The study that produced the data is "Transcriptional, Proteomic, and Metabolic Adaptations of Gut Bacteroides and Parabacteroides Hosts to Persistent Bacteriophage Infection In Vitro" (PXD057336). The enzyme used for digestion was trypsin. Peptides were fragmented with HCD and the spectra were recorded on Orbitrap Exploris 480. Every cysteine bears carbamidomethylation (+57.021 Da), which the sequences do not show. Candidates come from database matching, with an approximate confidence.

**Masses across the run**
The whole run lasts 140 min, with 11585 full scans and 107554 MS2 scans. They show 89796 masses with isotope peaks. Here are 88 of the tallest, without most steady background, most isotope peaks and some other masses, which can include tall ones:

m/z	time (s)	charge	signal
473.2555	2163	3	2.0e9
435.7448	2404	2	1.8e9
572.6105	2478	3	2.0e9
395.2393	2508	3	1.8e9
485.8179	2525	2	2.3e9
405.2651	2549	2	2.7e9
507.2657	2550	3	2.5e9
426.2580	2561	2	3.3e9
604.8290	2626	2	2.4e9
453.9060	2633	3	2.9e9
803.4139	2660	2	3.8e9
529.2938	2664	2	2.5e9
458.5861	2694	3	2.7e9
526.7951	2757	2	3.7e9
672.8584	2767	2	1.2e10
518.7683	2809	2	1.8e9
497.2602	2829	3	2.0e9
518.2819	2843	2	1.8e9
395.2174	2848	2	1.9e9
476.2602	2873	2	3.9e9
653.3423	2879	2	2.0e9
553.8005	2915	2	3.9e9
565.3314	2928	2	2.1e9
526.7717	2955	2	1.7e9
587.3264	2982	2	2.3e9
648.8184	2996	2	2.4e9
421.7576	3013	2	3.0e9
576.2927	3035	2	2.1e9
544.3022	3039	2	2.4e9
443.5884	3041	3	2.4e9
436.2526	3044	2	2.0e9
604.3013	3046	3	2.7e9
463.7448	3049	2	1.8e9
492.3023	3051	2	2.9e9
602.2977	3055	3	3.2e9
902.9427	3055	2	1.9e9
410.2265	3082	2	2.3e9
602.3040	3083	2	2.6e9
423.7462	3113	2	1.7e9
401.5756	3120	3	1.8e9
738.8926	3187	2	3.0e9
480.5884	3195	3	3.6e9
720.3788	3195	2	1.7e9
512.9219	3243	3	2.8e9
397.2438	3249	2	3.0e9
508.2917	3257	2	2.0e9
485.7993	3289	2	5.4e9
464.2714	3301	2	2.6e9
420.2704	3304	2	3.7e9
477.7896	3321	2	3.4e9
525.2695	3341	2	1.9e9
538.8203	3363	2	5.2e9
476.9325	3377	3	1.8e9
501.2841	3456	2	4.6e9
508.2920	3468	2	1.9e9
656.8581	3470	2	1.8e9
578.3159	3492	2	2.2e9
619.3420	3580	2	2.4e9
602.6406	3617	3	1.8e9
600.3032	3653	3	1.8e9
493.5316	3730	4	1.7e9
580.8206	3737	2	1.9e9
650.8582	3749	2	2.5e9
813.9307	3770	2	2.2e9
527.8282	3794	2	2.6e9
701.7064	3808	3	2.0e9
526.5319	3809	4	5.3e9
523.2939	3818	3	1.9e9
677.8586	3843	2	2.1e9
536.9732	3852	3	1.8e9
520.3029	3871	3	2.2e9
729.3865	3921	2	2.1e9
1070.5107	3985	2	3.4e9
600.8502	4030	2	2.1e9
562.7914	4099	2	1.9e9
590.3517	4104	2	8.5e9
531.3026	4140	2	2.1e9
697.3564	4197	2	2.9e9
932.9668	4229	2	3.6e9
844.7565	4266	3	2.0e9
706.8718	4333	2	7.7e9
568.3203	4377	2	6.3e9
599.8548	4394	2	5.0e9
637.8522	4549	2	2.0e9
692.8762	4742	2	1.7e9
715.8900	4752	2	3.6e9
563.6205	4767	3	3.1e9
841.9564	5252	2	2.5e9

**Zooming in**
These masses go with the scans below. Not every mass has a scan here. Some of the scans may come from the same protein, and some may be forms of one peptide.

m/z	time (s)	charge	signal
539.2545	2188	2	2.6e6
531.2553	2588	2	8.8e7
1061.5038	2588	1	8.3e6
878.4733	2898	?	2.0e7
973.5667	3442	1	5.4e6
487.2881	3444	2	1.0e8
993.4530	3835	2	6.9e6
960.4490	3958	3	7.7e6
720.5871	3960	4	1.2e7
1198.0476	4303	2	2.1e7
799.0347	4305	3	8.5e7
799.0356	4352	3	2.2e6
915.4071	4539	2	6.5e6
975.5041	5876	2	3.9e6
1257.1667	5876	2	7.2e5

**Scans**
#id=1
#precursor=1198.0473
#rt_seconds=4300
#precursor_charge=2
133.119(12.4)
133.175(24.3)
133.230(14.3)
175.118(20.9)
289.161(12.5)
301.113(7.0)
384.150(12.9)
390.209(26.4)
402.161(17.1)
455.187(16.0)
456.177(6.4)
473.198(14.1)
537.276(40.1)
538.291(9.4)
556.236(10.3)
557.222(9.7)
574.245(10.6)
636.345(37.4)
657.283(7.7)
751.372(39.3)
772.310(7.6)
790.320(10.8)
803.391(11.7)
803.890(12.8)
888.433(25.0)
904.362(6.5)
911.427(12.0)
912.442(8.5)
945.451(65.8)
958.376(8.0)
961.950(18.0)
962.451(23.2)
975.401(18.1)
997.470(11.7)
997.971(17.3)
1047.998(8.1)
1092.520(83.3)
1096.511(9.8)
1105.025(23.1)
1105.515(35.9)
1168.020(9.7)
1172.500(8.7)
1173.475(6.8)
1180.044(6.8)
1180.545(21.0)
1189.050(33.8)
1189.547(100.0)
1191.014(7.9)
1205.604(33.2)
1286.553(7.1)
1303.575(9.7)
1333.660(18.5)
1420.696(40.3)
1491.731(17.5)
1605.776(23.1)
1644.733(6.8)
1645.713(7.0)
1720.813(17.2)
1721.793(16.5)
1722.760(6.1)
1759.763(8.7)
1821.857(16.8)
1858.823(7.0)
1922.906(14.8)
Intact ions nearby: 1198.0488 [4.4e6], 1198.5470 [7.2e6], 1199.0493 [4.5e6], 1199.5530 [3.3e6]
ID: ADNTATTDNASQIFGHDVFTNR
Probability: 99%
Source protein: Capsule biosynthesis protein (DWW10_20965, A0A412XV36, Bacteroides intestinalis)
Peaks accounted for:
1092.52  y9
945.45  y8
1420.70  y12
537.28  y4
751.37  y6
636.35  y5
1189.05  parent-H2O^2+
1205.60  y10
390.21  y3
888.43  y7
962.45  y17^2+ 13C
1105.03  y20^2+
1605.78  y14
175.12  y1
1333.66  y11
975.40  b10
961.95  y17^2+
1491.73  y13
997.97  y18^2+ 13C
1720.81  y15
402.16  b4
1821.86  y16
455.19  b5-H2O
1922.91  y17
473.20  b5
384.15  b4-H2O
803.89  y14^2+ 13C
289.16  y2
911.43  y16^2+
803.39  y14^2+
997.47  y18^2+
790.32  b8
574.25  b6
556.24  b6-H2O
1096.51  y20-NH3^2+
1303.58  b13
557.22  b6-NH3
1759.76  b17
1048.00  y19^2+
958.38  b10-NH3
657.28  b7-H2O
772.31  b8-H2O
1286.55  b13-NH3
1858.82  b18
301.11  b3
1644.73  b16
904.36  b9

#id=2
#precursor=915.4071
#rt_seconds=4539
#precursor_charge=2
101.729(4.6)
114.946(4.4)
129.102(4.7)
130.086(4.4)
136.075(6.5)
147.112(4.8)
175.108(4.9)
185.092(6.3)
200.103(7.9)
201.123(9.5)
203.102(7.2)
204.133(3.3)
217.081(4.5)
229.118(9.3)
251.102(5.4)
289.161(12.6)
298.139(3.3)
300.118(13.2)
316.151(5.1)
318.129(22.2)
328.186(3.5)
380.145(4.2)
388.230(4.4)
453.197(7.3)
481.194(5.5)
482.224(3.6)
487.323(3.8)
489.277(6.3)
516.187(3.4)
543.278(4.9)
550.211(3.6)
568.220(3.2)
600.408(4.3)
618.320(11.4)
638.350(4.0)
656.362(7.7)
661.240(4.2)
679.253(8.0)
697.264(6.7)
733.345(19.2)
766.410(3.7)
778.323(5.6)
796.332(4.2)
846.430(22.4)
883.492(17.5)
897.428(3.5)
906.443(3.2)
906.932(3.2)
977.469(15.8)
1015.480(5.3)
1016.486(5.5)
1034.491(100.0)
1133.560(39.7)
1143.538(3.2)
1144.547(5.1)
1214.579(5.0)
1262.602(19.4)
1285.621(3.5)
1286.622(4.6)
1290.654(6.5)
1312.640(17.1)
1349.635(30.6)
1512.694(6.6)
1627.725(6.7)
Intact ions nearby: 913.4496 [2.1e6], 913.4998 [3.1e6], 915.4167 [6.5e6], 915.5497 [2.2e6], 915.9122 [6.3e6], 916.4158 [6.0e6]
ID: TTDYSEVGMLDETVGGR
Probability: 90%
Source protein: a variant or close relative of Capsule biosynthesis protein (DWW10_20965, A0A412XV36, Bacteroides intestinalis)
Peaks accounted for:
1034.49  y10
1133.56  y11
1349.64  y13
846.43  y8
318.13  b3
1262.60  y12
733.35  y7
977.47  y9
300.12  b3-H2O
289.16  y3
618.32  y6
201.12  internal-TV
679.25  b6-H2O
453.20  a4
203.10  b2
1627.73  y15
697.26  b6
1512.69  y14
136.08  immonium Y
185.09  b2-H2O
489.28  y5
778.32  b7-H2O
1016.49  y10-H2O
481.19  b4
251.10  internal-YS
316.15  internal-SEV
175.11  a2
217.08  internal-TD
388.23  y4
380.15  internal-TDY
796.33  b7
550.21  b5-H2O
298.14  internal-SEV-H2O
568.22  b5
Probably co-isolated: DIVSEAAQTGYQQSFGK/2 at m/z 914.94, with y1 147.11, y2 204.13, b2 229.12, b3 328.19, y9 1015.48, y10 1143.54, y11 1214.58, y12 1285.62

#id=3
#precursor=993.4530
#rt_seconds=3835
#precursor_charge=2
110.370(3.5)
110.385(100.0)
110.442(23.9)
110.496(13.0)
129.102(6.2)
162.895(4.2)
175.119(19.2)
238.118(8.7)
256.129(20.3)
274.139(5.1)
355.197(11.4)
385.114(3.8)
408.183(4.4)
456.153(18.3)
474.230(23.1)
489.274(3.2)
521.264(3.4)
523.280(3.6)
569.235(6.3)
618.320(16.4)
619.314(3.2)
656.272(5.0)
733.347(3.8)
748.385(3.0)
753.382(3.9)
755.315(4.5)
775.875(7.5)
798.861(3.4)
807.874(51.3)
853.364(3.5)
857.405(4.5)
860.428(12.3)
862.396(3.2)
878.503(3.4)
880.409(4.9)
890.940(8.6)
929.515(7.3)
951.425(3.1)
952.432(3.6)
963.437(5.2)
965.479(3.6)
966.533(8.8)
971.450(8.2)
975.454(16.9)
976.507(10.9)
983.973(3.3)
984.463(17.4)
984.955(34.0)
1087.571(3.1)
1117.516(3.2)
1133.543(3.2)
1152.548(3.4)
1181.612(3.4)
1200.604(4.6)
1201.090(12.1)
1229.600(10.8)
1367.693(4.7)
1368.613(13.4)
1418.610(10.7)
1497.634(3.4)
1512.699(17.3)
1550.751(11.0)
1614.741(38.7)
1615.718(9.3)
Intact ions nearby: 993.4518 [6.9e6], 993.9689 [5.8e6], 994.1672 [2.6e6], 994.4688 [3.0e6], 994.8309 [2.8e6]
ID: RTTDYSEVGMPDETVGAR isolated at M+2
Probability: 50%
Source protein: Capsule biosynthesis protein (DWW10_20965, A0A412XV36, Bacteroides intestinalis), if the peptide is right
Peaks accounted for:
474.23  b4
175.12  y1
975.45  y9
952.43  b8
853.36  b7

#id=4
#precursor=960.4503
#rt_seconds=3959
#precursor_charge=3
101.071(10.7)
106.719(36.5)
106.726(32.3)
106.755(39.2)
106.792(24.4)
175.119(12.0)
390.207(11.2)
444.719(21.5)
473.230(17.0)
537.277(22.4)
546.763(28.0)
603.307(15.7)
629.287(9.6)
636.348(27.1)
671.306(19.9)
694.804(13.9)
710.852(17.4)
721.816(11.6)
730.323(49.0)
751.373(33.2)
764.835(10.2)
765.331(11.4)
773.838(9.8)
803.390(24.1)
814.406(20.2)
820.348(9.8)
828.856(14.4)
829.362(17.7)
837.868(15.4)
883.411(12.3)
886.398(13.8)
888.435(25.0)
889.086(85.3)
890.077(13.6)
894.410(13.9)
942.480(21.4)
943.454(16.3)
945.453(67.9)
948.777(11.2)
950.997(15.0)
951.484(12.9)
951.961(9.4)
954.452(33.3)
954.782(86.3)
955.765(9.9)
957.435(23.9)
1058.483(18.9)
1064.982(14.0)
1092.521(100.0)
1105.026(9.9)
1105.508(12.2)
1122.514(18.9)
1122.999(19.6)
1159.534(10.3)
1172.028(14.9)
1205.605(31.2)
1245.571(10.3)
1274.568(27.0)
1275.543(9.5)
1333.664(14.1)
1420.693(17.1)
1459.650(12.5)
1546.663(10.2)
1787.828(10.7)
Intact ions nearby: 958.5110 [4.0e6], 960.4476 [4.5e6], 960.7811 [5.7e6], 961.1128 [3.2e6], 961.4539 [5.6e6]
Relative to scan 1, this peptide measures about 484.25 Da heavier. The peaks in common include that scan's y7, y8, y9, y10, y11, y12, y14^2+ and y20^2+. Shifted by that mass: that scan's b4 to 886.40 (b8 here), b5 to 957.44 (b9 here), b6 to 1058.48 (b10 here), b8 to 1274.57 (b12 here), b10 to 1459.65 (b14 here).
ID: VDNRADNTATTDNASQIFGHDVFTNR
Probability: 99%
Source protein: Capsule biosynthesis protein (DWW10_20965, A0A412XV36, Bacteroides intestinalis)
Peaks accounted for:
1092.52  y9
954.78  parent-NH3^3+
889.09  y24^3+
945.45  y8
730.32  b14^2+
954.45  parent-H2O^3+
751.37  y6
1205.61  y10
546.76  y9^2+
636.35  y5
1274.57  b12
888.44  y7
803.39  y14^2+
957.44  b9
537.28  y4
444.72  y7^2+
671.31  b6
1058.48  b10
829.36  b16-NH3^2+
710.85  y12^2+
1420.69  y12
473.23  y8^2+
603.31  y10^2+
837.87  b16^2+
1172.03  b22^2+
828.86  b16-H2O^2+
1333.66  y11
1064.98  b20^2+
894.41  b17^2+
694.80  b13^2+
886.40  b8
1459.65  b14
175.12  y1
721.82  b14-NH3^2+
765.33  b15-NH3^2+
390.21  y3
101.07  immonium Q
1787.83  b17
1245.57  b23^2+
1159.53  b11
1546.66  b15
764.84  b15-H2O^2+
1105.03  y20^2+
773.84  b15^2+

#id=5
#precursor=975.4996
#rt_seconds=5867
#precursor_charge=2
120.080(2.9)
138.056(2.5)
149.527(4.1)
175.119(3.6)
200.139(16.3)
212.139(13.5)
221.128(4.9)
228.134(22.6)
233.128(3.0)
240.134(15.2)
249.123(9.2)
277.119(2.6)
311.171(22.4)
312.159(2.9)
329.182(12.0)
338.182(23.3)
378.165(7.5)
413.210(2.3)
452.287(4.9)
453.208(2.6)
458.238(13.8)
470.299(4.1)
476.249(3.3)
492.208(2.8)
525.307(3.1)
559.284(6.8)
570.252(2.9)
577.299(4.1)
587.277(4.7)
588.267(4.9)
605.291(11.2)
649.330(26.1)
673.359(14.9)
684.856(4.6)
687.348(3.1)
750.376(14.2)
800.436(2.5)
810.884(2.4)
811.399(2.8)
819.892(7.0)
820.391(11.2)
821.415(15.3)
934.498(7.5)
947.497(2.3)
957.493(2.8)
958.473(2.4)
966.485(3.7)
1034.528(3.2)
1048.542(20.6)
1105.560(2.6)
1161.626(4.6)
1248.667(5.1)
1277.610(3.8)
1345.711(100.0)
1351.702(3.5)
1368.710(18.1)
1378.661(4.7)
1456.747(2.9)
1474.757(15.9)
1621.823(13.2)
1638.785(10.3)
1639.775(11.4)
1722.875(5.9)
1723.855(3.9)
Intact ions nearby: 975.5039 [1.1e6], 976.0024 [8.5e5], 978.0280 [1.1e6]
ID: NLTFEPSINLATPVDYR
Probability: 99%
Source protein: Capsule biosynthesis protein (DWW10_20965, A0A412XV36, Bacteroides intestinalis)
Peaks accounted for:
1345.71  y12
649.33  y5
338.18  y2
228.13  b2
311.17  b3-H2O
1048.54  y9
200.14  a2
1474.76  y13
821.42  y7
673.36  y12^2+
750.38  y6
458.24  b4-H2O
1621.82  y14
329.18  b3
605.29  b5
249.12  internal-TF
378.17  internal-TFE
934.50  y8
1722.88  y15
1248.67  y11
588.27  b5-NH3
221.13  internal-TF-CO
587.28  b5-H2O
1161.63  y10
577.30  a5
175.12  y1
476.25  b4
1456.75  y13-H2O
120.08  immonium F
277.12  internal-FE
453.21  y3

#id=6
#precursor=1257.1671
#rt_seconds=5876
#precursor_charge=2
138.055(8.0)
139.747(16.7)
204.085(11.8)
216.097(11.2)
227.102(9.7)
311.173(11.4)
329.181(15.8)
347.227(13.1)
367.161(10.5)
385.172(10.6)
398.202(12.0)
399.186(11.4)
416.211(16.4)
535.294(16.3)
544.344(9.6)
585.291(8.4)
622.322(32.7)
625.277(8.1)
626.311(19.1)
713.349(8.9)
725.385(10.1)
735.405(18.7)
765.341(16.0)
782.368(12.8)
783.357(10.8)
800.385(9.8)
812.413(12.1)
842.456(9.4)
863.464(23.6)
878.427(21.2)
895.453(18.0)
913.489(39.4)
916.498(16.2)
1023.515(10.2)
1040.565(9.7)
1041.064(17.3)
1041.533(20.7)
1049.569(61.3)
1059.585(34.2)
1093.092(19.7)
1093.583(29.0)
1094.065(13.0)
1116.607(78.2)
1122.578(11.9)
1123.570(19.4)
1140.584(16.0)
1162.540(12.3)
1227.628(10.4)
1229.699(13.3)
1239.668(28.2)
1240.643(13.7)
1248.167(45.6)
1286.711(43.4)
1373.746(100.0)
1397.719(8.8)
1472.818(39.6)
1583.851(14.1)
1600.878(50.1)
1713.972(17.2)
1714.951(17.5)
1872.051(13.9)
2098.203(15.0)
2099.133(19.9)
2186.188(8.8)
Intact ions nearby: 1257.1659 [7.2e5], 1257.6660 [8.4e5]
ID: QSISPEGTIQVSGLGPVQLSGMTVK
Probability: 99%
Source protein: Capsule biosynthesis protein (DWW10_20965, A0A412XV36, Bacteroides intestinalis)
Peaks accounted for:
1373.75  y14
1116.61  y11
1049.57  y21^2+
1600.88  y16
1248.17  parent-H2O^2+
1286.71  y13
1472.82  y15
1059.59  y10
622.32  y6
863.46  y8
1041.53  b10
1093.09  y22^2+
1123.57  b11-NH3
626.31  internal-PEGTIQ
735.41  y7
895.45  b9-H2O
1041.06  y21-NH3^2+
1713.97  y17
416.21  b4
535.29  y5
1140.58  b11
329.18  b3
1583.85  y16-NH3
1872.05  y19
1229.70  y12
347.23  y3
782.37  b8-H2O
398.20  b4-H2O
1122.58  b11-H2O
311.17  b3-H2O
399.19  b4-NH3
216.10  b2
783.36  b8-NH3
385.17  internal-PEGT
1227.63  b12
1023.52  b10-H2O
800.39  b8
227.10  internal-PE
1040.57  y21-H2O^2+
1397.72  b14
625.28  b6-NH3

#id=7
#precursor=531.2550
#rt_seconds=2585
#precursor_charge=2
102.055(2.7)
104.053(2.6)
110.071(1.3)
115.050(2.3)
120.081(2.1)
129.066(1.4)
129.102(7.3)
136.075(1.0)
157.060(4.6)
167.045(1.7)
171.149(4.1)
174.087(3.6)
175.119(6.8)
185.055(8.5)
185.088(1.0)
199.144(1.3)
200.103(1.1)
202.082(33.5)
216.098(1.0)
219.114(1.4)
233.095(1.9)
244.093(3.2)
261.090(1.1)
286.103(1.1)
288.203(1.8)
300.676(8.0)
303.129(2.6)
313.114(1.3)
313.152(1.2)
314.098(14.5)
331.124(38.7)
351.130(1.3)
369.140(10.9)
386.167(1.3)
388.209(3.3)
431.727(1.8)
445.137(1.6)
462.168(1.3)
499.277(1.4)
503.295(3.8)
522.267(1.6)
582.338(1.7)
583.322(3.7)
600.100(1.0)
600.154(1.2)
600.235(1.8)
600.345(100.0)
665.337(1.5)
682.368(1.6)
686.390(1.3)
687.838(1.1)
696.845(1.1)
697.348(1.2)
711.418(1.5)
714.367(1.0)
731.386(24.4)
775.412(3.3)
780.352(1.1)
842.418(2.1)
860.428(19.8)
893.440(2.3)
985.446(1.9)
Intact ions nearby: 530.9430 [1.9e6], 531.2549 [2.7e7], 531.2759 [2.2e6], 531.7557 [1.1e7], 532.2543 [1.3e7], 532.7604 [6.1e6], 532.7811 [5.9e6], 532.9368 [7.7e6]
ID: SNEMPSQLR
Probability: 99%
Source protein: Capsule biosynthesis protein (DWW10_20965, A0A412XV36, Bacteroides intestinalis)
Peaks accounted for:
600.35  y5
331.12  b3
202.08  b2
731.39  y6
860.43  y7
314.10  b3-NH3
185.06  b2-NH3
300.68  y5^2+
175.12  y1
503.30  y4
583.32  y5-NH3
174.09  a2
244.09  internal-NE
102.06  immonium E
303.13  a3
104.05  immonium M
842.42  y7-H2O
233.10  internal-EM-CO
288.20  y2
582.34  y5-H2O
445.14  b4-NH3
462.17  b4
313.11  b3-H2O
313.15  internal-PSQ
261.09  internal-EM
216.10  internal-SQ

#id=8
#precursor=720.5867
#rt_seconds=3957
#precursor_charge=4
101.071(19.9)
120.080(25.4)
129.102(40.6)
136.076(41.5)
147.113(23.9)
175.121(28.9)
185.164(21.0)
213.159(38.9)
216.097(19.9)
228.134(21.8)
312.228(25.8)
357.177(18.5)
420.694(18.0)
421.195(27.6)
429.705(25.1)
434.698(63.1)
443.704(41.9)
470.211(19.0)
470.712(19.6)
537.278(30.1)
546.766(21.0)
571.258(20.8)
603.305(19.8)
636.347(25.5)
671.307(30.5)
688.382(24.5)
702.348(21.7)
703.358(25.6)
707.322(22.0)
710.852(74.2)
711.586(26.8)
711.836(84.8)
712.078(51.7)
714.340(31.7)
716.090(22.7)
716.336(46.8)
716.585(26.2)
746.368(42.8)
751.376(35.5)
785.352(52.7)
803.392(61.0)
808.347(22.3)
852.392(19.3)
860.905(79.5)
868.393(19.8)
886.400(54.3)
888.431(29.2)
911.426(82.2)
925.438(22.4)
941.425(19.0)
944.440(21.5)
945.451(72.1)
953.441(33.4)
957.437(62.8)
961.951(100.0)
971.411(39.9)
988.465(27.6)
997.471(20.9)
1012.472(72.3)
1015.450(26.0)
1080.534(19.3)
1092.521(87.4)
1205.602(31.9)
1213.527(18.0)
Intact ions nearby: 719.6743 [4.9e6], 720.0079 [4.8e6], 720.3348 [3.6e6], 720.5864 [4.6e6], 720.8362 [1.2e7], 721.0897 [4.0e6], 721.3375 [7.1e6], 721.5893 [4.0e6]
Same neutral mass as scan 4, in a different charge state and at about the same time. Shared peaks include scan 4's y7, y8, y9, y9^2+, y10, y10^2+, y12^2+ and y14^2+.
ID: VDNRADNTATTDNASQIFGHDVFTNR
Probability: 99%
Source protein: Capsule biosynthesis protein (DWW10_20965, A0A412XV36, Bacteroides intestinalis)
Peaks accounted for:
961.95  y17^2+
1092.52  y9
911.43  y16^2+
860.91  y15^2+
710.85  y12^2+
945.45  y8
434.70  b8-H2O^2+
957.44  b9
803.39  y14^2+
886.40  b8
785.35  b7
716.34  parent-NH3^4+
746.37  y13^2+
443.70  b8^2+
751.38  y6
953.44  y17-NH3^2+
1205.60  y10
671.31  b6
537.28  y4
888.43  y7
175.12  y1
988.47  y18-H2O^2+
716.59  parent-NH3^4+ 13C
636.35  y5
120.08  immonium F
716.09  parent-H2O^4+
546.77  y9^2+
997.47  y18^2+
571.26  b11-H2O^2+
101.07  immonium Q
216.10  internal-NT
868.39  b8-H2O
603.31  y10^2+
470.71  b9-NH3^2+
852.39  y15-NH3^2+

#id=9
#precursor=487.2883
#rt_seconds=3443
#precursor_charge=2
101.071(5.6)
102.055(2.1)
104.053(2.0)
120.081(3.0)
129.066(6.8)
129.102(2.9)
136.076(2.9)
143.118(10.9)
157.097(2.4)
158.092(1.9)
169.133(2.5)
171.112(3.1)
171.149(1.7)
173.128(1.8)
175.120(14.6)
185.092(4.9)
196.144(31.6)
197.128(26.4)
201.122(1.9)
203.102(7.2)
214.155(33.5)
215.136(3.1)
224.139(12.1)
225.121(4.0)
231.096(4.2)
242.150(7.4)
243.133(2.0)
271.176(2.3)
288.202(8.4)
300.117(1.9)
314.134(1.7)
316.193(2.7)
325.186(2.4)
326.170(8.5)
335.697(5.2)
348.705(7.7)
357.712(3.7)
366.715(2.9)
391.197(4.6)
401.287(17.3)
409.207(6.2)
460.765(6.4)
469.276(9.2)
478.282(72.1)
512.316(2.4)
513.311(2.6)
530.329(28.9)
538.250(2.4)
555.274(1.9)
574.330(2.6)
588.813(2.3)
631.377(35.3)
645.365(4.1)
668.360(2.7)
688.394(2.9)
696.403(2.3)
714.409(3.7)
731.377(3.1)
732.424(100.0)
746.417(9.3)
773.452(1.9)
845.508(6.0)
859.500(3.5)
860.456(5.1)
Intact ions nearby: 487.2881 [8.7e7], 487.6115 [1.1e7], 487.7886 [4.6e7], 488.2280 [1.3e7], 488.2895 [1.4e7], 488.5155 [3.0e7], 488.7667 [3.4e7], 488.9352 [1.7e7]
ID: QITTELLR
Probability: 99%
Source protein: Capsule biosynthesis protein (DWW10_20965, A0A412XV36, Bacteroides intestinalis)
Peaks accounted for:
732.42  y6
478.28  parent-H2O^2+
631.38  y5
214.16  a2
530.33  y4
401.29  y3
175.12  y1
224.14  b2-H2O
326.17  b3-NH3
288.20  y2
242.15  b2
203.10  internal-TT
845.51  y7
101.07  a1
185.09  internal-TT-H2O
231.10  internal-TE
225.12  b2-NH3
357.71  y6-H2O^2+
714.41  y6-H2O
366.72  y6^2+
668.36  b6-H2O
316.19  y5^2+
512.32  y4-H2O
325.19  b3-H2O
271.18  y2-NH3
102.06  immonium E
243.13  internal-EL
555.27  b5-H2O
158.09  y1-NH3
Probably co-isolated: GLLSTEITAGDVKR/3 at m/z 487.27, with b2 171.11, y5 574.33, y6 645.37, y7 746.42, y8 859.50

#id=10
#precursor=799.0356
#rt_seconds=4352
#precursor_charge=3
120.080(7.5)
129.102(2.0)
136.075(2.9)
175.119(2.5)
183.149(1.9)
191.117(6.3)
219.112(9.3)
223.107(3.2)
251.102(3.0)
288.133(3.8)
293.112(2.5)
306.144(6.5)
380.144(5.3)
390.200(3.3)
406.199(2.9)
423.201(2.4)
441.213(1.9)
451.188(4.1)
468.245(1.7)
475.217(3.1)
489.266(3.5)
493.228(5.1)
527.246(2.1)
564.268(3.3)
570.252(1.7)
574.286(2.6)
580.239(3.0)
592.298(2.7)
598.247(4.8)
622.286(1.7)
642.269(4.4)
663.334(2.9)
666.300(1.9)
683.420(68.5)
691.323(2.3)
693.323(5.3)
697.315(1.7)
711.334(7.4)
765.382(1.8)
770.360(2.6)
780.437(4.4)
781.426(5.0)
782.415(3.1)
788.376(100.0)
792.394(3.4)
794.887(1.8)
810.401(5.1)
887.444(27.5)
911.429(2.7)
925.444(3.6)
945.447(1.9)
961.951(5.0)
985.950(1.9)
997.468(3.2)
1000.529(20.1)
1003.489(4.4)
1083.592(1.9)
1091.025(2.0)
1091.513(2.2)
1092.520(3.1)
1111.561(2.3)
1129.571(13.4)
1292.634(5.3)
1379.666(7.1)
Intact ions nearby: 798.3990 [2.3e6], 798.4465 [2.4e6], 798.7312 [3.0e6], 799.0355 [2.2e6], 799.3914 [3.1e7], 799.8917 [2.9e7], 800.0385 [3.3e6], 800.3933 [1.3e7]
The same neutral mass as scan 1, in a different charge state. The peaks in common include scan 1's y1, y8, y9, y16^2+, y17^2+ and y18^2+.
ID: ADNTATTDNASQIFGHDVFTNR
Probability: 90%
Source protein: Capsule biosynthesis protein (DWW10_20965, A0A412XV36, Bacteroides intestinalis)
Peaks accounted for:
120.08  immonium F
961.95  y17^2+
997.47  y18^2+
1092.52  y9
911.43  y16^2+
175.12  y1
945.45  y8
Probably co-isolated: FASYELVPSDVQDK/2 at m/z 799.39, with b2 219.11, b3 306.14, y3 390.20, y4 489.27, b5 598.25, y6 691.32, b6 711.33, y7 788.38, b7 810.40, y8 887.44, y9 1000.53, y10 1129.57, y11 1292.63, y12 1379.67

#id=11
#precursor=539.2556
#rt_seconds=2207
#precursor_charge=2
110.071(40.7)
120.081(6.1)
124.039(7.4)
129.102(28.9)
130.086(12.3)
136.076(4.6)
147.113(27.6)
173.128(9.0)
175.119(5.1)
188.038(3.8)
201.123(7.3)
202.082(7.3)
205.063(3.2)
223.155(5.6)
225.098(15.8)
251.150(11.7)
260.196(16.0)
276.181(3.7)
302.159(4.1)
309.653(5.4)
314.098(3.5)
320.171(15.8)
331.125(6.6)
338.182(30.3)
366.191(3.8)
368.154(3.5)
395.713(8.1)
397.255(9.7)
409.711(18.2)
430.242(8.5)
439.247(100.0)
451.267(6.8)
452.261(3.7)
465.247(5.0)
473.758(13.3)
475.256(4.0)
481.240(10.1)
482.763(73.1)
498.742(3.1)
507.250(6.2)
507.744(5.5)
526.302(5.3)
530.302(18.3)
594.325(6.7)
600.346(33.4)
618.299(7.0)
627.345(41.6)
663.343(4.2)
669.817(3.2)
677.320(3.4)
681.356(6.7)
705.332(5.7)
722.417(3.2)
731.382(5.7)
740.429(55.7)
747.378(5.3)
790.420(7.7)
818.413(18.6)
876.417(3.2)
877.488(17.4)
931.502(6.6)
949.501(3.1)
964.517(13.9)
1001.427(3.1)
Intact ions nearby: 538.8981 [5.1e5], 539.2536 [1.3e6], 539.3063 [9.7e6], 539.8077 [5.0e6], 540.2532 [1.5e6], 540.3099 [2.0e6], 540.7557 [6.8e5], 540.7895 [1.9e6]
Relative to scan 7, this peptide measures about 16.00 Da heavier. Recurring here: that scan's b2, b3, y1 and y5. Moved by the same mass: that scan's y6 to 747.38, y7 to 876.42.
ID: SNEM[Oxidation]PSQLR
Probability: 90%
Source protein: Capsule biosynthesis protein (DWW10_20965, A0A412XV36, Bacteroides intestinalis)
Peaks accounted for:
600.35  y5
202.08  b2
331.13  b3
507.25  parent-CH4SO^2+
747.38  y6
175.12  y1
314.10  b3-NH3
876.42  y7
Probably co-isolated: ISHLTEHLK/2 at m/z 539.31, with y1 147.11, b2 201.12, y2 260.20, b3 338.18, y3 397.26, b4 451.27, y5 627.35, b6 681.36, y6 740.43, b7 818.41, y7 877.49, b8 931.50, y8 964.52

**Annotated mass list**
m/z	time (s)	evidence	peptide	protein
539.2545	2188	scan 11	SNEM[Oxidation]PSQLR	Capsule biosynthesis protein (A0A412XV36)
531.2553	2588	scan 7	SNEMPSQLR	Capsule biosynthesis protein (A0A412XV36)
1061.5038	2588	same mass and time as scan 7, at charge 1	SNEMPSQLR	Capsule biosynthesis protein (A0A412XV36)
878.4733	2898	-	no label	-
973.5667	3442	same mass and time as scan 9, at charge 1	QITTELLR	Capsule biosynthesis protein (A0A412XV36)
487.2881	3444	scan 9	QITTELLR	Capsule biosynthesis protein (A0A412XV36)
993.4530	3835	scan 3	RTTDYSEVGMPDETVGAR isolated at M+2 (uncertain)	Capsule biosynthesis protein (A0A412XV36), if the peptide is right
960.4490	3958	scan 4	VDNRADNTATTDNASQIFGHDVFTNR	Capsule biosynthesis protein (A0A412XV36)
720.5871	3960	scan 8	VDNRADNTATTDNASQIFGHDVFTNR	Capsule biosynthesis protein (A0A412XV36)
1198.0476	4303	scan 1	ADNTATTDNASQIFGHDVFTNR	Capsule biosynthesis protein (A0A412XV36)
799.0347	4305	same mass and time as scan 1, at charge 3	ADNTATTDNASQIFGHDVFTNR	Capsule biosynthesis protein (A0A412XV36)
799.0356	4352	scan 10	ADNTATTDNASQIFGHDVFTNR	Capsule biosynthesis protein (A0A412XV36)
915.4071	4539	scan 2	TTDYSEVGMLDETVGGR	a variant or close relative of Capsule biosynthesis protein (A0A412XV36)
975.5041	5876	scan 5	NLTFEPSINLATPVDYR	Capsule biosynthesis protein (A0A412XV36)
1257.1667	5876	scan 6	QSISPEGTIQVSGLGPVQLSGMTVK	Capsule biosynthesis protein (A0A412XV36)

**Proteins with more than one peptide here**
- Scans 1, 2, 4, 5, 6, 7, 8, 9, 10 and 11: 7 peptides of Capsule biosynthesis protein (DWW10_20965, A0A412XV36, Bacteroides intestinalis) or of its close relatives. Scan 3 may belong here too.